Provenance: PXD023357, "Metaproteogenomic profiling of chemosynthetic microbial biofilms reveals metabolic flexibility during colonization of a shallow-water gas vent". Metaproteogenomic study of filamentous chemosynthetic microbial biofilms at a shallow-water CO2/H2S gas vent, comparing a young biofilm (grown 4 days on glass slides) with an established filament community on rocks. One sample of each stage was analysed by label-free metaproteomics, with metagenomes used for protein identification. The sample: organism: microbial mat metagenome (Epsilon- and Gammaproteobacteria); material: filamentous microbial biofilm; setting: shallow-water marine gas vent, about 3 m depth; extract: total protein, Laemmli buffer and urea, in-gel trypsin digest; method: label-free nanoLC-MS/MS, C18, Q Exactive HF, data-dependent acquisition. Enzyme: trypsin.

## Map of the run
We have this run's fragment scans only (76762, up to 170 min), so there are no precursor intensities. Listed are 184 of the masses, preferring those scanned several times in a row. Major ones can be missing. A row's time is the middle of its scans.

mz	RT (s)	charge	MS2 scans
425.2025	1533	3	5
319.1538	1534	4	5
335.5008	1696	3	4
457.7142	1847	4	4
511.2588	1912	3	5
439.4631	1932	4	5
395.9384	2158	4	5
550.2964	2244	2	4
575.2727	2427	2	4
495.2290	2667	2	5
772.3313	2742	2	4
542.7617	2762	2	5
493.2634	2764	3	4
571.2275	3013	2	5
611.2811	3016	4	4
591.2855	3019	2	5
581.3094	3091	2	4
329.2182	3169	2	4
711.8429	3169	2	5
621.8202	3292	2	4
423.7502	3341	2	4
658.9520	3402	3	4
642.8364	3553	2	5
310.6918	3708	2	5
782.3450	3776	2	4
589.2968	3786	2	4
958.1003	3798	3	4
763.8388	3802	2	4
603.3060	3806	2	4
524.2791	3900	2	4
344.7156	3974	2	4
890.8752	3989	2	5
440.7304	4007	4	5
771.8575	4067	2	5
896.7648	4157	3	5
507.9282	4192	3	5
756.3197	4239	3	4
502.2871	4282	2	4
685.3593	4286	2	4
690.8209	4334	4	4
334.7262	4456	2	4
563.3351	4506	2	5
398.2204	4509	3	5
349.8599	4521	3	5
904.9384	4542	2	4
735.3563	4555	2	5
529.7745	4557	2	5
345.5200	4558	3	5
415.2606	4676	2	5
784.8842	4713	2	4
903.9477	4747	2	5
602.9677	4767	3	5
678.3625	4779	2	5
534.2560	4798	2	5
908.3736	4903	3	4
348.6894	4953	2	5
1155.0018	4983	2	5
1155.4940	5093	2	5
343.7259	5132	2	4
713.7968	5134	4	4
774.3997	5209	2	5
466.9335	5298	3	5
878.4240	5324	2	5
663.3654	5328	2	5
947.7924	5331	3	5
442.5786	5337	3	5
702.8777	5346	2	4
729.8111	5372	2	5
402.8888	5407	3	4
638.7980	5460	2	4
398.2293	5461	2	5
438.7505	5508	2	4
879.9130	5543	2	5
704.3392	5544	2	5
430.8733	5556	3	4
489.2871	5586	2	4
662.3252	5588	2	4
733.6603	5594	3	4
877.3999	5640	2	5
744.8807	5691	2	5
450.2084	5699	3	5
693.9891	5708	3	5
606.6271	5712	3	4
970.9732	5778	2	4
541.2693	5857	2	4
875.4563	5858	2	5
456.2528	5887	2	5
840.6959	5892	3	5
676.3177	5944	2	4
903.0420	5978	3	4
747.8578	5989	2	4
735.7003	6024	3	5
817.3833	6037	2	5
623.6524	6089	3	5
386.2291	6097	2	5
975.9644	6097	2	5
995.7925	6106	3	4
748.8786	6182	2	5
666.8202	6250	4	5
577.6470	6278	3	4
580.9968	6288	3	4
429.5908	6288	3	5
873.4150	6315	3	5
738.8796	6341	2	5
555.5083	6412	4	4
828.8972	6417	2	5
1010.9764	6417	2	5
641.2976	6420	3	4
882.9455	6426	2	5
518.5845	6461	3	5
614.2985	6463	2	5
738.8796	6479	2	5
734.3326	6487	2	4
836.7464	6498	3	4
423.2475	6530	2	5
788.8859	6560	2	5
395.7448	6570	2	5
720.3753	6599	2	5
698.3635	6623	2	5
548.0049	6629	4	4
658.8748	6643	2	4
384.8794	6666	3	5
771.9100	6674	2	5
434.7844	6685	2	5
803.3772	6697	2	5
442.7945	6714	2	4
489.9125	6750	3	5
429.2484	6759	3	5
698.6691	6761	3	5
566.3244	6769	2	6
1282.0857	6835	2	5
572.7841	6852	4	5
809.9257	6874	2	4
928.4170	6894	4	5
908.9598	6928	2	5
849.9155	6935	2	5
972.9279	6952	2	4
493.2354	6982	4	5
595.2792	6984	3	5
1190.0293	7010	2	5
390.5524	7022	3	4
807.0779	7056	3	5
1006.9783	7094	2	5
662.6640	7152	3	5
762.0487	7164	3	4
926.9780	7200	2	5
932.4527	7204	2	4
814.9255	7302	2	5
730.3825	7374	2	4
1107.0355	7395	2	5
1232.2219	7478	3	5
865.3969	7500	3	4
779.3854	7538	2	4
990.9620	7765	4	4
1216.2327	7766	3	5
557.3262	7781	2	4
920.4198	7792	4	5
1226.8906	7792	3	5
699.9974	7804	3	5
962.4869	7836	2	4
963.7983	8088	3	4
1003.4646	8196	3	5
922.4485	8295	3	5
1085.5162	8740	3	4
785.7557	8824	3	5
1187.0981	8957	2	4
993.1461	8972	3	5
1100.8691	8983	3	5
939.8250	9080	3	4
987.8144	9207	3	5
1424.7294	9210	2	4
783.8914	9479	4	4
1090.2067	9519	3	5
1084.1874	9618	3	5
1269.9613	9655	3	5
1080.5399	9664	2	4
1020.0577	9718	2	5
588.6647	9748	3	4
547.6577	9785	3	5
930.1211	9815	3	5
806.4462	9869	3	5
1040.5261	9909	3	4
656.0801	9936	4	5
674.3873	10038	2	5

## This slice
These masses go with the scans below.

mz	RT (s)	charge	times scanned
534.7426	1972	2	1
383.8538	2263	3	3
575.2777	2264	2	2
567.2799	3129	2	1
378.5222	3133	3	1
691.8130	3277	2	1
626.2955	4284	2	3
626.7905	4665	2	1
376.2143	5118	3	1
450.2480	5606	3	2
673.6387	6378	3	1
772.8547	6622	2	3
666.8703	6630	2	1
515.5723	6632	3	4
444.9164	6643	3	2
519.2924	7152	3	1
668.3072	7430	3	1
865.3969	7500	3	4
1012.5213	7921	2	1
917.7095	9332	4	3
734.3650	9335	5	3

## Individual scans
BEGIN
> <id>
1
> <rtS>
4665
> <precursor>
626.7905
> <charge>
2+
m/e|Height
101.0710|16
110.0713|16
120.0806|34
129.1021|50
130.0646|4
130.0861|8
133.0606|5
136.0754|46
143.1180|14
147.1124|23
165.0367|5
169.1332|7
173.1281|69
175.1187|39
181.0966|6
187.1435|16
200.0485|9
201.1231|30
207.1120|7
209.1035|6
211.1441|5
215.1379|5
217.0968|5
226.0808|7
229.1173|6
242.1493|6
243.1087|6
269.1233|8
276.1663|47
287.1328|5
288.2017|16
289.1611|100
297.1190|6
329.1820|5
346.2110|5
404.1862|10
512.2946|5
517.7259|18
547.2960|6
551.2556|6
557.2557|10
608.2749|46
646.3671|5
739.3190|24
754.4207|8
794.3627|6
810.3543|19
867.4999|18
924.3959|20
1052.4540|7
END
Ranking:
* SIQNAMGFN(+0.98)NR - 0.90
* SIQNAMGFNN(+0.98)R - 0.10
Assignments under the best match:
175.12 y1
289.16 y2
404.19 y3
551.26 y4
608.27 y5
739.32 y6
810.35 y7
924.40 y8
1052.45 y9
201.12 b2
329.18 b3
173.13 a2
242.15 internal-IQ
243.11 internal-QN
101.07 imm(Q)
120.08 imm(F)

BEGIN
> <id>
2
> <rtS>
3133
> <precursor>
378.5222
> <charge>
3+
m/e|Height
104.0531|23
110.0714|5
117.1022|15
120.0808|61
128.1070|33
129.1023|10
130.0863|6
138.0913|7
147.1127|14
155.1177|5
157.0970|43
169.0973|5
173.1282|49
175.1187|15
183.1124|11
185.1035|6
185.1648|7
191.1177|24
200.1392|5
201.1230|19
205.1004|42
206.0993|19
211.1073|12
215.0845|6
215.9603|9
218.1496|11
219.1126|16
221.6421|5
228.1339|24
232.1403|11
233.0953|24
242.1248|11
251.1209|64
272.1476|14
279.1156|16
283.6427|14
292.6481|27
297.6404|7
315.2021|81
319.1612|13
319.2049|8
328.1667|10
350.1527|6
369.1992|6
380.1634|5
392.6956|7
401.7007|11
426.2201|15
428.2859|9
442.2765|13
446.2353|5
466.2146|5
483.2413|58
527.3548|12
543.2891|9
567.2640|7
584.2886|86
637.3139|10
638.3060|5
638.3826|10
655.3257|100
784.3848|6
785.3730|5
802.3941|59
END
Ranking:
* VTMFATGGHGR - 0.99
Assignments:
175.12 y1
232.14 y2
369.20 y3
185.10 y3 2+
426.22 y4
483.24 y5
242.12 y5 2+
584.29 y6
292.65 y6 2+
655.33 y7
328.17 y7 2+
802.39 y8
401.70 y8 2+
201.12 b2
205.10 y4-NH3 2+
466.21 y5-NH3
567.26 y6-NH3
283.64 y6-H2O 2+
637.31 y7-H2O
638.31 y7-NH3
319.16 y7-H2O 2+
784.38 y8-H2O
785.37 y8-NH3
392.70 y8-H2O 2+
183.11 b2-H2O
173.13 a2
191.12 internal-FA-CO
215.08 internal-TM-H2O
219.11 internal-FA
233.10 internal-TM
251.12 internal-MF-CO
279.12 internal-MF
350.15 internal-MFA
380.16 internal-TMF
104.05 imm(M)
110.07 imm(H)
120.08 imm(F)

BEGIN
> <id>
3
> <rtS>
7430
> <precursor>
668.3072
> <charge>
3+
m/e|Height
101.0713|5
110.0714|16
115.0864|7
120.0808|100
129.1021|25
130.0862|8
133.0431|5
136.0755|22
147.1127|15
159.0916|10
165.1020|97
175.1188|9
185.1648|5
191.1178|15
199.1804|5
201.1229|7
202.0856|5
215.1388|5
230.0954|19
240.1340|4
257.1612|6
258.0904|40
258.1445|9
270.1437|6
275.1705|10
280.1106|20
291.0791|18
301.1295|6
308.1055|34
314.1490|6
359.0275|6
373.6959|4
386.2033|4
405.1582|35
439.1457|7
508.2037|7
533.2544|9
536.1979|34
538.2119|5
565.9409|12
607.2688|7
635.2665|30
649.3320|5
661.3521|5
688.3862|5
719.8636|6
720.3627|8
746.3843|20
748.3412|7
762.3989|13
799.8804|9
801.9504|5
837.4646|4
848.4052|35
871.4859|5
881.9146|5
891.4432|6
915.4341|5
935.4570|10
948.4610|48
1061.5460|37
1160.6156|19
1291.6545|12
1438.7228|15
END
Ranking:
* FC(+57.02)PC(+57.02)FMVIGETKEEQK - 0.99
Assignments:
147.11 y1
275.17 y2
533.25 y4
661.35 y5
762.40 y6
891.44 y7
948.46 y8
1061.55 y9
1160.62 y10
1291.65 y11
1438.72 y12
719.86 y12 2+
799.88 y13 2+
848.41 y14 2+
565.94 y14 3+
308.11 b2
405.16 b3
129.10 y1-H2O
130.09 y1-NH3
257.16 y2-H2O
258.14 y2-NH3
386.20 y3-H2O
280.11 a2
230.10 internal-C(+57.02)P-CO
258.09 internal-C(+57.02)P
439.15 internal-C(+57.02)FM
536.20 internal-PC(+57.02)FM
538.21 internal-C(+57.02)FMV
635.27 internal-PC(+57.02)FMV
101.07 imm(Q)
120.08 imm(F)
133.04 imm(C(cam))
720.36 y12 2+ isotope

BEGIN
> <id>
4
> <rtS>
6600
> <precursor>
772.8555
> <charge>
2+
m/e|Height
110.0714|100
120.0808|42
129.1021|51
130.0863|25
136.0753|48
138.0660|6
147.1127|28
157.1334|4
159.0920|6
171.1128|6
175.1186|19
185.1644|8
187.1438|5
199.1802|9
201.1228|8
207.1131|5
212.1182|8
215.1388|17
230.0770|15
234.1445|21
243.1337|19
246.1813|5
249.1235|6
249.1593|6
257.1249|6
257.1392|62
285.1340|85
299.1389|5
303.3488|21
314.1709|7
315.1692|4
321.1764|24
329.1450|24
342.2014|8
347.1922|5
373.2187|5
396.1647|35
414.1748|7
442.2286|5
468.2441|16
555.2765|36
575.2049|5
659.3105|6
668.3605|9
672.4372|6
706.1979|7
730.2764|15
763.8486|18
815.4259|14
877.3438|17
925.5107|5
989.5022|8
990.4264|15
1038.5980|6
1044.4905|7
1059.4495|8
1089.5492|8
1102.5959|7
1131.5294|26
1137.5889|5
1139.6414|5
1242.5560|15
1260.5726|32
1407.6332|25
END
Ranking:
* HFESGGDFLSFSSK - 0.99
Assignments:
147.11 y1
234.14 y2
321.18 y3
468.24 y4
555.28 y5
668.36 y6
815.43 y7
1044.49 y10
1131.53 y11
1260.57 y12
1407.63 y13
285.13 b2
414.17 b3
730.28 b7
877.34 b8
990.43 b9
129.10 y1-H2O
130.09 y1-NH3
1242.56 y12-H2O
396.16 b3-H2O
1059.45 b10-H2O
257.14 a2
763.85 prec-H2O 2+
201.12 internal-LS
230.08 internal-GGD
110.07 imm(H)
120.08 imm(F)

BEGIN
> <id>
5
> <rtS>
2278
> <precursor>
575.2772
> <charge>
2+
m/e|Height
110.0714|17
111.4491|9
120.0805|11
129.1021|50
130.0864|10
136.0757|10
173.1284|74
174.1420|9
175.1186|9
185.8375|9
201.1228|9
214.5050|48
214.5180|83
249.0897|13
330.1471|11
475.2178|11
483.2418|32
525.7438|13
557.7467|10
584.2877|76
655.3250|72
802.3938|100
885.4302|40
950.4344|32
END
Against scan 2, the neutral mass is about 16.00 Da heavier. The peaks in common include scan 2's b2, y1, y5, y6, y7 and y8.
Ranking:
* VTM(+15.99)FATGGHGR - 0.99
Assignments:
175.12 y1
483.24 y5
584.29 y6
655.33 y7
802.39 y8
475.22 y9 2+
525.74 y10 2+
201.12 b2
885.43 y9-CH4SO
330.15 b3-H2O
173.13 a2
249.09 internal-TM(+15.99)
110.07 imm(H)
120.08 imm(F)

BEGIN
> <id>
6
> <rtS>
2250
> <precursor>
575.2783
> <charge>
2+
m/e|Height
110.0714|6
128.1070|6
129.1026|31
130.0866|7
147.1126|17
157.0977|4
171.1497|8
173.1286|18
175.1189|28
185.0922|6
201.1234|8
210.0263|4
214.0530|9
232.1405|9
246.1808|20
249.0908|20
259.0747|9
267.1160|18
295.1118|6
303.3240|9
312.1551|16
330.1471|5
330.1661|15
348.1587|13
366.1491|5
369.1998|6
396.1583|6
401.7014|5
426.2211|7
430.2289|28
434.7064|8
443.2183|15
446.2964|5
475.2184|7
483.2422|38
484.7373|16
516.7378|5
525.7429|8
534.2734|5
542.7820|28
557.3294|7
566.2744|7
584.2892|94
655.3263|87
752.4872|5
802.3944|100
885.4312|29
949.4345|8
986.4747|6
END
Same precursor as scan 5 and at about the same time. Recurring here: that scan's b2, y1, y5, y6, y7, y8, y9 2+ and y10 2+.
Ranking:
* VTM(+15.99)FATGGHGR - 0.99
Assignments:
175.12 y1
232.14 y2
369.20 y3
426.22 y4
483.24 y5
584.29 y6
655.33 y7
802.39 y8
401.70 y8 2+
949.43 y9
475.22 y9 2+
525.74 y10 2+
201.12 b2
348.16 b3
885.43 y9-CH4SO
443.22 y9-CH4SO 2+
986.47 y10-CH4SO
516.74 y10-H2O 2+
330.15 b3-H2O
173.13 a2
249.09 internal-TM(+15.99)
267.12 internal-M(+15.99)F-CO
295.11 internal-M(+15.99)F
366.15 internal-M(+15.99)FA
396.16 internal-TM(+15.99)F
110.07 imm(H)

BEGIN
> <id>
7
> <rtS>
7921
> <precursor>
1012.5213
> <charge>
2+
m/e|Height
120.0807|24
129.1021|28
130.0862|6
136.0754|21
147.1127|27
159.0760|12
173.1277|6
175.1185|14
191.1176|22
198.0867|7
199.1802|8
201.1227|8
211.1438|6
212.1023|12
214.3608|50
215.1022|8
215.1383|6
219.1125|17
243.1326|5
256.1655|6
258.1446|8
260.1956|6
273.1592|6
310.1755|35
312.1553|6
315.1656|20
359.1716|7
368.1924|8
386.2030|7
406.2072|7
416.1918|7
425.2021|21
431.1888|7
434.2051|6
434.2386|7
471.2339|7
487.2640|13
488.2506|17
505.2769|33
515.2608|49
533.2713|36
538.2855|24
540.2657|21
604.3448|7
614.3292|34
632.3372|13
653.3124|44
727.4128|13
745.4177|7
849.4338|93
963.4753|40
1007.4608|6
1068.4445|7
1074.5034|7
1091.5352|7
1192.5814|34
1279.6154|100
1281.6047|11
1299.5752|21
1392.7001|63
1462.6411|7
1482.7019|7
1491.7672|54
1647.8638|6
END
Ranking:
* AFGTGVVLSTQNPVDLDYK - 0.99
Assignments:
147.11 y1
310.18 y2
425.20 y3
538.29 y4
653.31 y5
849.43 y7
963.48 y8
1091.54 y9
1192.58 y10
1279.62 y11
1392.70 y12
1491.77 y13
1647.86 y15
219.11 b2
434.21 b5
533.27 b6
632.34 b7
745.42 b8
129.10 y1-H2O
130.09 y1-NH3
1074.50 y9-NH3
359.17 b4-H2O
416.19 b5-H2O
515.26 b6-H2O
614.33 b7-H2O
727.41 b8-H2O
191.12 a2
406.21 a5
505.28 a6
604.34 a7
159.08 internal-GT
173.13 internal-LS-CO
201.12 internal-LS
212.10 internal-NP
215.10 internal-VD
256.17 internal-GVV
258.14 internal-TGV
312.16 internal-PVD
315.17 internal-GTGV
431.19 internal-STQN
540.27 internal-PVDLD
120.08 imm(F)
136.08 imm(Y)

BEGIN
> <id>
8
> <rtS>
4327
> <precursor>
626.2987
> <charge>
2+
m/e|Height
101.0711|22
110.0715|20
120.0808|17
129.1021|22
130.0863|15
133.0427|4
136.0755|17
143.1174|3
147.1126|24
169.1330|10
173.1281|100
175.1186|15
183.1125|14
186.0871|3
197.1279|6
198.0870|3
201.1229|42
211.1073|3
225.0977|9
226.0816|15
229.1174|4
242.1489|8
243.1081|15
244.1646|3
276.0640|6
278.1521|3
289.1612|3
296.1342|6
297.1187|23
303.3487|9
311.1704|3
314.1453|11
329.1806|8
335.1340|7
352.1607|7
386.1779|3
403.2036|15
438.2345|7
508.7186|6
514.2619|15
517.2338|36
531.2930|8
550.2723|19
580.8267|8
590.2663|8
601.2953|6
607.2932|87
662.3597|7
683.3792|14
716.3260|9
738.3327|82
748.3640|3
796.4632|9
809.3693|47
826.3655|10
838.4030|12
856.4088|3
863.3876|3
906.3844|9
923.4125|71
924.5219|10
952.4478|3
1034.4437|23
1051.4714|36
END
Relative to scan 1, the neutral mass is about 0.98 Da lighter. The peaks in common include that scan's b2, b3, y1 and y2. Shifted by that mass: scan 1's y3 to 403.20, y4 to 550.27, y5 to 607.29, y6 to 738.33, y7 to 809.37.
Ranking:
* SIQNAMGFNNR - 0.99
Assignments:
175.12 y1
289.16 y2
403.20 y3
550.27 y4
607.29 y5
738.33 y6
809.37 y7
923.41 y8
1051.47 y9
201.12 b2
329.18 b3
514.26 b5
386.18 y3-NH3
590.27 y5-NH3
906.38 y8-NH3
1034.44 y9-NH3
183.11 b2-H2O
311.17 b3-H2O
173.13 a2
186.09 internal-NA
242.15 internal-IQ
243.11 internal-QN
314.15 internal-QNA
101.07 imm(Q)
120.08 imm(F)

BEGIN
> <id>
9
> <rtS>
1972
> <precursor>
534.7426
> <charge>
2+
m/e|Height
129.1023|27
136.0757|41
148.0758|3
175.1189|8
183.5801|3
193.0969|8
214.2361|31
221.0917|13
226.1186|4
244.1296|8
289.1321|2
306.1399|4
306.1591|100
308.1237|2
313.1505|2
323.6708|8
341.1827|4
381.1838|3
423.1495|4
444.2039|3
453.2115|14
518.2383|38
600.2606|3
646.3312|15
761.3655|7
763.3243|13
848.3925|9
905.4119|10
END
Ranking:
* YGSDKPDMR - 0.99
Assignments:
175.12 y1
306.16 y2
518.24 y4
646.33 y5
323.67 y5 2+
761.37 y6
381.18 y6 2+
848.39 y7
905.41 y8
453.21 y8 2+
221.09 b2
308.12 b3
423.15 b4
763.32 b7
289.13 y2-NH3
444.20 y8-H2O 2+
193.10 a2
244.13 internal-DK
341.18 internal-DKP
136.08 imm(Y)

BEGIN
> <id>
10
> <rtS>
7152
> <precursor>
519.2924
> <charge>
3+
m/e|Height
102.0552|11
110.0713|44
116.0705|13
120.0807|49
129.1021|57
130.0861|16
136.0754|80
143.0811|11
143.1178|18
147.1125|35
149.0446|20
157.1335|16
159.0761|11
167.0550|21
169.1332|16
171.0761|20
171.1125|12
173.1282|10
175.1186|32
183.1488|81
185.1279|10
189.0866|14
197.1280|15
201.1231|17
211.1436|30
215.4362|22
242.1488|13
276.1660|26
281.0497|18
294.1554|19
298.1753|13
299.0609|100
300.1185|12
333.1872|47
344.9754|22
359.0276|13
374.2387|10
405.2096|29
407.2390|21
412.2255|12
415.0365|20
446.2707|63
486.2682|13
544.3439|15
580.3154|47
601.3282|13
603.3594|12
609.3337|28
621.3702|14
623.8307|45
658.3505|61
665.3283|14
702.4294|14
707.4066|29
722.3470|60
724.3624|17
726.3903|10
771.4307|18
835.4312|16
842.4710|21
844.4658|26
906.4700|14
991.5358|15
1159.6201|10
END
Ranking:
* VPISPAFHYAVGGIK - 0.99
Assignments:
147.11 y1
374.24 y4
544.34 y6
707.41 y7
844.47 y8
991.54 y9
1159.62 y11
580.32 y11 2+
623.83 y12 2+
486.27 y14 3+
197.13 b2
129.10 y1-H2O
130.09 y1-NH3
169.13 a2
298.18 internal-PIS
110.07 imm(H)
120.08 imm(F)
136.08 imm(Y)

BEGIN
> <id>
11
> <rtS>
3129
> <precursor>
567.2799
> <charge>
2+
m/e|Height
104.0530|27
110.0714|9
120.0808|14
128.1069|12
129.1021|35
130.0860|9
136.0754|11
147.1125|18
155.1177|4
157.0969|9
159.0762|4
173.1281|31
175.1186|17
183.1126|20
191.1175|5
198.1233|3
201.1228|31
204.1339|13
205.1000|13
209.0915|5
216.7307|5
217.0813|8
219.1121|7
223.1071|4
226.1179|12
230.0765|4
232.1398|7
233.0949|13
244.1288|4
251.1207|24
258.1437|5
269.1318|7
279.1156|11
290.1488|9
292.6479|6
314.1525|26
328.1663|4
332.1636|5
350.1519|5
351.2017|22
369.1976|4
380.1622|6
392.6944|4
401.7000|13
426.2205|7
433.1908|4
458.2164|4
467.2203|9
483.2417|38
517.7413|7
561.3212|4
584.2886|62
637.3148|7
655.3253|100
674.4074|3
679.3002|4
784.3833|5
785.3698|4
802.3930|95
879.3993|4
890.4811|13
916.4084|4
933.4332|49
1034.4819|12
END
Same neutral mass as scan 2, in a different charge state and at about the same time. Recurring here: that scan's y4, y5, y6, y6 2+, y7, y7 2+, y8 and y8 2+.
Ranking:
* VTMFATGGHGR - 0.99
Assignments:
175.12 y1
232.14 y2
369.20 y3
426.22 y4
483.24 y5
584.29 y6
292.65 y6 2+
655.33 y7
328.17 y7 2+
802.39 y8
401.70 y8 2+
933.43 y9
467.22 y9 2+
1034.48 y10
517.74 y10 2+
201.12 b2
332.16 b3
637.31 y7-H2O
784.38 y8-H2O
785.37 y8-NH3
392.69 y8-H2O 2+
916.41 y9-NH3
458.22 y9-H2O 2+
183.11 b2-H2O
314.15 b3-H2O
173.13 a2
159.08 internal-TG
191.12 internal-FA-CO
205.10 internal-TM-CO
219.11 internal-FA
233.09 internal-TM
251.12 internal-MF-CO
279.12 internal-MF
350.15 internal-MFA
380.16 internal-TMF
104.05 imm(M)
110.07 imm(H)
120.08 imm(F)

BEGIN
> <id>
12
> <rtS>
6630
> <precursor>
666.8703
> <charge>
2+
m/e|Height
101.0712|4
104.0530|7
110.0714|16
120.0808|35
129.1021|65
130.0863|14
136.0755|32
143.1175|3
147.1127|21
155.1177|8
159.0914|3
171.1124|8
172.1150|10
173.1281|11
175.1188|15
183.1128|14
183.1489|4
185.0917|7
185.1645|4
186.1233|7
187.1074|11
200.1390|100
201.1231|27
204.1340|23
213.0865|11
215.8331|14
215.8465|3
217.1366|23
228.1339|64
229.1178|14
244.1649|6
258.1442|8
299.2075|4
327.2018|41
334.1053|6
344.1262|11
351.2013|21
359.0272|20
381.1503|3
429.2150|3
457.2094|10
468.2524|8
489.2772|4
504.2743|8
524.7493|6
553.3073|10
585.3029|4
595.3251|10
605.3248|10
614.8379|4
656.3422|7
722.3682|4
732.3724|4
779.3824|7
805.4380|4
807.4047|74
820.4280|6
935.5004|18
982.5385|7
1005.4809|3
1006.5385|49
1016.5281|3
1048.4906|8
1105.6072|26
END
Ranking:
* NLVAKPDMLFGK - 0.99
Assignments:
147.11 y1
204.13 y2
351.20 y3
595.33 y5
807.40 y7
935.50 y8
468.25 y8 2+
1006.54 y9
1105.61 y10
553.31 y10 2+
228.13 b2
327.20 b3
982.54 b9
129.10 y1-H2O
130.09 y1-NH3
186.12 y2-H2O
187.11 y2-NH3
585.30 b11-NH3 2+
200.14 a2
299.21 a3
143.12 internal-VA-CO
171.11 internal-VA
185.09 internal-PD-CO
213.09 internal-PD
344.13 internal-PDM
457.21 internal-PDML
104.05 imm(M)
120.08 imm(F)

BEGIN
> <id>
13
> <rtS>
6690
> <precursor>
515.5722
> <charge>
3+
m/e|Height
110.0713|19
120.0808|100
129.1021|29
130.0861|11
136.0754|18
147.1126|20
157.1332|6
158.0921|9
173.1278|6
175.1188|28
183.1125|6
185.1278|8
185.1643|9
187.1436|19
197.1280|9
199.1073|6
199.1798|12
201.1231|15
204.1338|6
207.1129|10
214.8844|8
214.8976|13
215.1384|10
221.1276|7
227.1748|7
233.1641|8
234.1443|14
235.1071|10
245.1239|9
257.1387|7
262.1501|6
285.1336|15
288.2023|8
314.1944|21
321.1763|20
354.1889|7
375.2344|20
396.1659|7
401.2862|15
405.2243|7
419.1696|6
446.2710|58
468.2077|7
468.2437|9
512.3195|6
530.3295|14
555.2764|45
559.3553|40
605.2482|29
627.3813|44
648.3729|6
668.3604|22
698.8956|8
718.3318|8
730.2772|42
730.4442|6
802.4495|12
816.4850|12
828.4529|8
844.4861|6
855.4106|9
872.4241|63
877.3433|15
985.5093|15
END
Same neutral mass as scan 4, at another charge. Shared peaks include that scan's b7, b8, y1, y2, y3, y4, y5 and y6.
Ranking:
* HFESGGDFLSFSSK - 0.99
Assignments:
147.11 y1
234.14 y2
321.18 y3
468.24 y4
555.28 y5
668.36 y6
285.13 b2
730.28 b7
877.34 b8
129.10 y1-H2O
130.09 y1-NH3
396.17 b3-H2O
257.14 a2
110.07 imm(H)
120.08 imm(F)

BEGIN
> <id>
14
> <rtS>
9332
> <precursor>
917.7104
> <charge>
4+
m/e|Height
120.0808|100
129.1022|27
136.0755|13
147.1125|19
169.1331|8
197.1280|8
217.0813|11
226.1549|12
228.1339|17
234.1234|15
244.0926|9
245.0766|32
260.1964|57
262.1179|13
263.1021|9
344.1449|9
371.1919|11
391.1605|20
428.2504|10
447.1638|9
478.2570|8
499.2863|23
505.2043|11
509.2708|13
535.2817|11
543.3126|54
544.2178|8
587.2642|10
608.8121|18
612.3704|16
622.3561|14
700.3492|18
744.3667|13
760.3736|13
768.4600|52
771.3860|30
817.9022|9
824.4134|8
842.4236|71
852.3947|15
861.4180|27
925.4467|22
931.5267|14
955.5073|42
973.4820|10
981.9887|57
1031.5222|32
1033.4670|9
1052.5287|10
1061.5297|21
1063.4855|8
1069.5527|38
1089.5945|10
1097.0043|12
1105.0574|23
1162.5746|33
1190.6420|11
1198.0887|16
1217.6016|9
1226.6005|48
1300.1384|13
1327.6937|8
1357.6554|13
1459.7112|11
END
Ranking:
* DEVKDLAALNFGADFVLQSFC(+57.02)HTSAYPKPADIK - 0.99
Assignments:
147.11 y1
260.20 y2
543.31 y5
768.46 y7
931.53 y8
1089.59 y10
1190.64 y11
1327.69 y12
744.37 y13 2+
817.90 y14 2+
861.42 y15 2+
925.45 y16 2+
981.99 y17 2+
1031.52 y18 2+
1105.06 y19 2+
1162.57 y20 2+
1198.09 y21 2+
1226.60 y22 2+
1300.14 y23 2+
245.08 b2
344.14 b3
587.26 b5
700.35 b6
771.39 b7
842.42 b8
955.51 b9
478.26 b9 2+
1069.55 b10
535.28 b10 2+
608.81 b11 2+
1459.71 b14
129.10 y1-H2O
428.25 y4-H2O
973.48 y17-NH3 2+
1217.60 y22-H2O 2+
824.41 b8-H2O
1052.53 b10-NH3
217.08 a2
226.15 internal-PK
228.13 internal-LN
234.12 internal-NF-CO
244.09 internal-GAD
262.12 internal-NF
263.10 internal-DF
371.19 internal-DLAA
391.16 internal-FGAD
509.27 internal-PKPAD
622.36 internal-PKPADI
120.08 imm(F)
136.08 imm(Y)

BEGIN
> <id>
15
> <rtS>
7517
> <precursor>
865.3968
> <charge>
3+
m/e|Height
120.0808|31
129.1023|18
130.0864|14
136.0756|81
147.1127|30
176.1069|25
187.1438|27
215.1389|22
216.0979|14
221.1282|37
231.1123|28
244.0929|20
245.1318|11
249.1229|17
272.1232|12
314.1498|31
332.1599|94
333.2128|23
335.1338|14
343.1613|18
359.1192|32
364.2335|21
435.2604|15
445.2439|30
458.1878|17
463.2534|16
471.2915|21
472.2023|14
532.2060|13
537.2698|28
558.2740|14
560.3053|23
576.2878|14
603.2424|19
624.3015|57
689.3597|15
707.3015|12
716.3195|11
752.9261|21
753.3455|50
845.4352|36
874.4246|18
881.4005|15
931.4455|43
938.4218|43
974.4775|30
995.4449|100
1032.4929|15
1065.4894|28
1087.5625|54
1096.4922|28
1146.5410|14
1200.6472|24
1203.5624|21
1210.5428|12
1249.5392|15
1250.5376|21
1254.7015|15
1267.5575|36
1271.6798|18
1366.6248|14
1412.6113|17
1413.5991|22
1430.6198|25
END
Ranking: no reliable match

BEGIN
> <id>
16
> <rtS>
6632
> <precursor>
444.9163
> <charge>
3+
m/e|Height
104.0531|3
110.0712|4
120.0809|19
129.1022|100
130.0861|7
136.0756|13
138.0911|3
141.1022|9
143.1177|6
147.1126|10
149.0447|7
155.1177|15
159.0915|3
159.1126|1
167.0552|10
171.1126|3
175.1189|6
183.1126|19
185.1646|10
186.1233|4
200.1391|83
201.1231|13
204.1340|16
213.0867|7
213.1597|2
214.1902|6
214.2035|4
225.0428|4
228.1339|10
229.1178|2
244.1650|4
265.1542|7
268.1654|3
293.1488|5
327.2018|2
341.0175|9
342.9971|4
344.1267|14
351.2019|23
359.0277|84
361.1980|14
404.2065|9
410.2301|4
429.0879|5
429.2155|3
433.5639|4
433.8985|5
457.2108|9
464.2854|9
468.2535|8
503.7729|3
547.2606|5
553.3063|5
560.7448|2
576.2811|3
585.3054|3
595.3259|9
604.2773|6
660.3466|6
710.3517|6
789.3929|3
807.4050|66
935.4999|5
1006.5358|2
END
Same neutral mass as scan 12, in a different charge state and at about the same time. The peaks in common include scan 12's y2, y3, y5, y7, y8, y8 2+, y9 and y10 2+.
Ranking:
* NLVAKPDMLFGK - 0.99
Assignments:
147.11 y1
204.13 y2
351.20 y3
464.29 y4
595.33 y5
710.35 y6
807.41 y7
404.21 y7 2+
935.50 y8
468.25 y8 2+
1006.54 y9
503.77 y9 2+
553.31 y10 2+
228.13 b2
327.20 b3
129.10 y1-H2O
130.09 y1-NH3
186.12 y2-H2O
789.39 y7-H2O
361.20 b7-NH3 2+
585.31 b11-NH3 2+
200.14 a2
143.12 internal-VA-CO
171.11 internal-VA
185.16 internal-LV-CO
213.09 internal-PD
213.16 internal-LV
344.13 internal-PDM
457.21 internal-PDML
604.28 internal-PDMLF
104.05 imm(M)
120.08 imm(F)

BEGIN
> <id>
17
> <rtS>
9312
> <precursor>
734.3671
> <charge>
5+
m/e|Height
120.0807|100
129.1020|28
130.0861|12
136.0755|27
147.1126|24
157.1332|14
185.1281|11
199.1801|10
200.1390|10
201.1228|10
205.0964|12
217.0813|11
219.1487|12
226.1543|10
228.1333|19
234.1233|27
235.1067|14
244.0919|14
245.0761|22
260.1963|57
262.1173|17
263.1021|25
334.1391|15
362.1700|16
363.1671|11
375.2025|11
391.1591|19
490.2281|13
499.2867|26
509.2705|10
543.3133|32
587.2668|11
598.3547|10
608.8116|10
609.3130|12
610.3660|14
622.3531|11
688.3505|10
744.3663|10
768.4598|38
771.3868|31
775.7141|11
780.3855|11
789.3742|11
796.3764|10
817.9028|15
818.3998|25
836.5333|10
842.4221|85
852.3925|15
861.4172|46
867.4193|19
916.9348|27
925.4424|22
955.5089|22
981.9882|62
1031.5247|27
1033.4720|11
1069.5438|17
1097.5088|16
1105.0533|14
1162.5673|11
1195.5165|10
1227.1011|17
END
Same neutral mass as scan 14, at another charge and at about the same time. The peaks in common include scan 14's y13 2+, y14 2+, y15 2+, y16 2+, y17 2+, y18 2+, y19 2+ and y20 2+.
Ranking:
* DEVKDLAALNFGADFVLQSFC(+57.02)HTSAYPKPADIK - 0.99
Assignments:
147.11 y1
260.20 y2
543.31 y5
768.46 y7
744.37 y13 2+
817.90 y14 2+
861.42 y15 2+
925.44 y16 2+
981.99 y17 2+
1031.52 y18 2+
1105.05 y19 2+
1162.57 y20 2+
245.08 b2
587.27 b5
771.39 b7
842.42 b8
955.51 b9
1069.54 b10
608.81 b11 2+
129.10 y1-H2O
130.09 y1-NH3
916.93 y16-NH3 2+
217.08 a2
157.13 internal-LA-CO
185.13 internal-LA
200.14 internal-LN-CO
205.10 internal-FG
226.15 internal-PK
228.13 internal-LN
234.12 internal-NF-CO
235.11 internal-SF
244.09 internal-GAD
262.12 internal-NF
263.10 internal-DF
334.14 internal-ADF
362.17 internal-DFV
363.17 internal-QSF
375.20 internal-LNF
391.16 internal-FGAD
509.27 internal-PKPAD
622.35 internal-PKPADI
120.08 imm(F)
136.08 imm(Y)
609.31 b11 2+ isotope
818.40 y14 2+ isotope

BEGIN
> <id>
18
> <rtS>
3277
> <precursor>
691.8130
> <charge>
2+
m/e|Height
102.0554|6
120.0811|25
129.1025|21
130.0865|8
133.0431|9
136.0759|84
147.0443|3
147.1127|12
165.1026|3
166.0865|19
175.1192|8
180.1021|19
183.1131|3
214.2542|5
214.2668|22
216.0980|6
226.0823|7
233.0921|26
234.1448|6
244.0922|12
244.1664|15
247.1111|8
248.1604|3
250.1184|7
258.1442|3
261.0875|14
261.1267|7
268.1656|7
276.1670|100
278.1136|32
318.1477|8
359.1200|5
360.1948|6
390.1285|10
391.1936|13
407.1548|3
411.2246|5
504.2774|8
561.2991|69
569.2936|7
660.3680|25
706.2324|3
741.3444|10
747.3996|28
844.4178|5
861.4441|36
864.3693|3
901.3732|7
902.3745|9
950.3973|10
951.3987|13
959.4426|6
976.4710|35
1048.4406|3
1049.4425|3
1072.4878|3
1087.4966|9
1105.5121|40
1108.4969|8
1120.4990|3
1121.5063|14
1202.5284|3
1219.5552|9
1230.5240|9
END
Ranking:
* YNEDNSVGLDTR - 0.99
Assignments:
175.12 y1
276.17 y2
391.19 y3
504.28 y4
561.30 y5
660.37 y6
747.40 y7
861.44 y8
976.47 y9
1105.51 y10
1219.56 y11
278.11 b2
407.15 b3
844.42 y8-NH3
959.44 y9-NH3
1087.50 y10-H2O
1202.53 y11-NH3
261.09 b2-NH3
390.13 b3-NH3
706.23 b6-NH3
250.12 a2
216.10 internal-NE-CO
226.08 internal-NE-H2O
244.09 internal-NE
359.12 internal-NED
102.06 imm(E)
136.08 imm(Y)

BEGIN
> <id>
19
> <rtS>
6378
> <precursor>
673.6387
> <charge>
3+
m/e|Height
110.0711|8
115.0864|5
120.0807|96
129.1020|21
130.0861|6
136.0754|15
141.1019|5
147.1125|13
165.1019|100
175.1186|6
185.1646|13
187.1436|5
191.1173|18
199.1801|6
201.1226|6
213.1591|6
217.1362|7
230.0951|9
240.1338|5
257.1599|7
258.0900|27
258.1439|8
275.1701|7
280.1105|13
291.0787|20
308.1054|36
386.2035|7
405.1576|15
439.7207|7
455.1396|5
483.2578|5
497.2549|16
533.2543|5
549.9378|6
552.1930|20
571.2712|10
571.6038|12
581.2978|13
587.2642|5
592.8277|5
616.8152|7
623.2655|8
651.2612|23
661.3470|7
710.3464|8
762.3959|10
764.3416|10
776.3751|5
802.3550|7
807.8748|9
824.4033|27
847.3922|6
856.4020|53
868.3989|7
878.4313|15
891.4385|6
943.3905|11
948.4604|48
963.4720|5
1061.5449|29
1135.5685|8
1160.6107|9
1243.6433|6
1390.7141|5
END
Relative to scan 3, this peptide measures about 15.99 Da heavier. The peaks in common include that scan's y2, y4, y5, y6, y7, y8, y9 and y10. Shifted by that mass, divided by the ion's charge: that scan's y13 2+ to 807.87, y14 2+ to 856.40, y14 3+ to 571.27.
Ranking:
* FC(+57.02)PC(+57.02)FM(+15.99)VIGETKEEQK - 0.99
Assignments:
147.11 y1
275.17 y2
533.25 y4
661.35 y5
762.40 y6
891.44 y7
948.46 y8
1061.54 y9
1160.61 y10
807.87 y13 2+
856.40 y14 2+
571.27 y14 3+
308.11 b2
405.16 b3
129.10 y1-H2O
130.09 y1-NH3
257.16 y2-H2O
258.14 y2-NH3
386.20 y3-H2O
1243.64 y11-CH4SO
1390.71 y12-CH4SO
824.40 y14-CH4SO 2+
847.39 y14-H2O 2+
280.11 a2
185.16 internal-VI-CO
213.16 internal-VI
230.10 internal-C(+57.02)P-CO
258.09 internal-C(+57.02)P
455.14 internal-C(+57.02)FM(+15.99)
552.19 internal-PC(+57.02)FM(+15.99)
651.26 internal-PC(+57.02)FM(+15.99)V
764.34 internal-PC(+57.02)FM(+15.99)VI
120.08 imm(F)
571.60 y14 3+ isotope

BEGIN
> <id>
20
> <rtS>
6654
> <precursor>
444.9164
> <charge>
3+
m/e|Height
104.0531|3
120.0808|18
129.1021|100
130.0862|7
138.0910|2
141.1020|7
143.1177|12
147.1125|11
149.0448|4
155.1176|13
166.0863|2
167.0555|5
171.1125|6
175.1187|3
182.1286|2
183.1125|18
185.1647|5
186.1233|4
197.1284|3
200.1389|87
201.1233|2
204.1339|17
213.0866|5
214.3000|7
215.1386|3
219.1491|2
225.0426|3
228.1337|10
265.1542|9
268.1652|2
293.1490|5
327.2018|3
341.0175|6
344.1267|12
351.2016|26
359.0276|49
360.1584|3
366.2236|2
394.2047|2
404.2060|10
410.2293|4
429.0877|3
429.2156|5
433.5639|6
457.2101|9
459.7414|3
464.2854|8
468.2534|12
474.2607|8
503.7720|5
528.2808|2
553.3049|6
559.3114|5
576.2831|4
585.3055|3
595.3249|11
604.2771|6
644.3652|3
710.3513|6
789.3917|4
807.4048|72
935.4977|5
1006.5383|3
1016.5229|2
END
Same precursor as scan 16 and at about the same time. Shared peaks include that scan's y6, y7, y7 2+, y8, y8 2+, y9, y9 2+ and y10 2+.
Ranking:
* NLVAKPDMLFGK - 0.99
Assignments:
147.11 y1
204.13 y2
351.20 y3
464.29 y4
595.32 y5
710.35 y6
807.40 y7
404.21 y7 2+
935.50 y8
468.25 y8 2+
1006.54 y9
503.77 y9 2+
553.30 y10 2+
228.13 b2
327.20 b3
129.10 y1-H2O
130.09 y1-NH3
186.12 y2-H2O
789.39 y7-H2O
459.74 y8-NH3 2+
585.31 b11-NH3 2+
200.14 a2
143.12 internal-VA-CO
171.11 internal-VA
213.09 internal-PD
344.13 internal-PDM
360.16 internal-DML
457.21 internal-PDML
604.28 internal-PDMLF
104.05 imm(M)
120.08 imm(F)

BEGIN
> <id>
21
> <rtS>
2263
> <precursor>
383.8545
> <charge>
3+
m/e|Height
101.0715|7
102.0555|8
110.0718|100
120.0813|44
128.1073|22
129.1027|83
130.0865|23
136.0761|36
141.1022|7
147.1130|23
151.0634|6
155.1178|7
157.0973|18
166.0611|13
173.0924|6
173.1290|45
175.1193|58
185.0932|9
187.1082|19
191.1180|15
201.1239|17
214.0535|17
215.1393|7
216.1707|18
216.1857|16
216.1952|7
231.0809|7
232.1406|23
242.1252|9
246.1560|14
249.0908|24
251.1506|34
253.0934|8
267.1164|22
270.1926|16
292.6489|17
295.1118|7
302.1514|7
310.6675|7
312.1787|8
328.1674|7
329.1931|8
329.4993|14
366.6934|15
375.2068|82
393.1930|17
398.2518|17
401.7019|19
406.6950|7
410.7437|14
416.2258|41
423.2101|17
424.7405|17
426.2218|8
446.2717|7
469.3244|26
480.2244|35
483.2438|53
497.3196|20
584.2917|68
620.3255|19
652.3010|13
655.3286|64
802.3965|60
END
Same neutral mass as scan 6, at another charge and at about the same time. Shared peaks include that scan's y1, y2, y4, y5, y6, y7, y8 and y8 2+.
Ranking:
* VTM(+15.99)FATGGHGR - 0.99
Assignments:
175.12 y1
232.14 y2
426.22 y4
483.24 y5
242.13 y5 2+
584.29 y6
292.65 y6 2+
655.33 y7
328.17 y7 2+
802.40 y8
401.70 y8 2+
201.12 b2
393.19 y8-NH3 2+
173.13 a2
173.09 internal-AT
231.08 internal-TM(+15.99)-H2O
249.09 internal-TM(+15.99)
267.12 internal-M(+15.99)F-CO
295.11 internal-M(+15.99)F
110.07 imm(H)
120.08 imm(F)

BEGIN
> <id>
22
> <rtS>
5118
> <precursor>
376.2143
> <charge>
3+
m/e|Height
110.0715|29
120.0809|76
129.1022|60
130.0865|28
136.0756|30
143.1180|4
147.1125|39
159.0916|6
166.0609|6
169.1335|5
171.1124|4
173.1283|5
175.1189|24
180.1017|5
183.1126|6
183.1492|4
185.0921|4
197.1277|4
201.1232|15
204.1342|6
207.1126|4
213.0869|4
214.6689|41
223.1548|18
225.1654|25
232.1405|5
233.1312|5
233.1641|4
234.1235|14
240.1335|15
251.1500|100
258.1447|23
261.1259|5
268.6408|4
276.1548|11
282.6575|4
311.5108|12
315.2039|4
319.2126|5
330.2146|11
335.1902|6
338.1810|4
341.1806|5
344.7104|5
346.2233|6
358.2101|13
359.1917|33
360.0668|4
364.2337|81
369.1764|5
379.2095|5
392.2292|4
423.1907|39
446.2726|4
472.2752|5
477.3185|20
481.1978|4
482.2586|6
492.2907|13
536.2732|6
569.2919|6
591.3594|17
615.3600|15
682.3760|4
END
Ranking:
* LHILNIM(+15.99)EK - 0.98
Assignments:
147.11 y1
276.15 y2
423.19 y3
536.27 y4
268.64 y4 2+
251.15 b2
364.23 b3
477.32 b4
591.36 b5
129.10 y1-H2O
130.09 y1-NH3
258.14 y2-H2O
359.19 y3-CH4SO
472.28 y4-CH4SO
346.22 b3-H2O
223.15 a2
233.13 internal-IM(+15.99)-CO
261.13 internal-IM(+15.99)
110.07 imm(H)

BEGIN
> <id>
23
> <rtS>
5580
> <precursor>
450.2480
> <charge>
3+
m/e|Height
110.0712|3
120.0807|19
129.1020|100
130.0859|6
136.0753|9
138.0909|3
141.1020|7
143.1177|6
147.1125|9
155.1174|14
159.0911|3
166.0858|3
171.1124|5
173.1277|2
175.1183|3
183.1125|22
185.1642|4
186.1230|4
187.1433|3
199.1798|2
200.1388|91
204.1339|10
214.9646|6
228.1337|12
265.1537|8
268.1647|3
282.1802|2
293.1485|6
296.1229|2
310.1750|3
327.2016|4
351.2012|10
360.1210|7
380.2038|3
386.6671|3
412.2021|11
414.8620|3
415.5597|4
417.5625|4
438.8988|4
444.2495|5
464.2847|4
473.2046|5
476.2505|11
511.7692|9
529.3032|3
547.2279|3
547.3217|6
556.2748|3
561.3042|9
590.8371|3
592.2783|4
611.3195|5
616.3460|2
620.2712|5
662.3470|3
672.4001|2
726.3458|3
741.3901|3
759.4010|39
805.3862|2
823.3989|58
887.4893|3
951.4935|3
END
Against scan 20, this peptide measures about 15.99 Da heavier. The peaks in common include that scan's b2, b3, y1, y2, y3 and y4. Shifted by that mass, divided by the ion's charge: scan 20's y5 to 611.32, y6 to 726.35, y7 to 823.40, y7 2+ to 412.20, y8 to 951.49.
Ranking:
* NLVAKPDM(+15.99)LFGK - 0.99
Assignments:
147.11 y1
204.13 y2
351.20 y3
464.28 y4
611.32 y5
726.35 y6
823.40 y7
412.20 y7 2+
951.49 y8
476.25 y8 2+
511.77 y9 2+
561.30 y10 2+
228.13 b2
327.20 b3
129.10 y1-H2O
130.09 y1-NH3
186.12 y2-H2O
547.32 y5-CH4SO
662.35 y6-CH4SO
759.40 y7-CH4SO
805.39 y7-H2O
380.20 y7-CH4SO 2+
887.49 y8-CH4SO
444.25 y8-CH4SO 2+
529.30 y10-CH4SO 2+
310.18 b3-NH3
200.14 a2
143.12 internal-VA-CO
171.11 internal-VA
360.12 internal-PDM(+15.99)
473.20 internal-PDM(+15.99)L
620.27 internal-PDM(+15.99)LF
120.08 imm(F)

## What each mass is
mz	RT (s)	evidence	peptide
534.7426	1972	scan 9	YGSDKPDMR
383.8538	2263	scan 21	VTM(+15.99)FATGGHGR
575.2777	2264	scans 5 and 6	VTM(+15.99)FATGGHGR
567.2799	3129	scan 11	VTMFATGGHGR
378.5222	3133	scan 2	VTMFATGGHGR
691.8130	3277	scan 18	YNEDNSVGLDTR
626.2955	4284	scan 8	SIQNAMGFNNR
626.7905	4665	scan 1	SIQNAMGFN(+0.98)NR (site uncertain)
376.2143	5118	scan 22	LHILNIM(+15.99)EK
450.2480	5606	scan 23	NLVAKPDM(+15.99)LFGK
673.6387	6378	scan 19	FC(+57.02)PC(+57.02)FM(+15.99)VIGETKEEQK
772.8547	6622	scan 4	HFESGGDFLSFSSK
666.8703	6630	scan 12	NLVAKPDMLFGK
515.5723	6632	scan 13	HFESGGDFLSFSSK
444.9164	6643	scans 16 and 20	NLVAKPDMLFGK
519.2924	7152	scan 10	VPISPAFHYAVGGIK
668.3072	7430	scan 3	FC(+57.02)PC(+57.02)FMVIGETKEEQK
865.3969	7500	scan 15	unlabelled
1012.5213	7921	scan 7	AFGTGVVLSTQNPVDLDYK
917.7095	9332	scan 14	DEVKDLAALNFGADFVLQSFC(+57.02)HTSAYPKPADIK
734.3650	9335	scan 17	DEVKDLAALNFGADFVLQSFC(+57.02)HTSAYPKPADIK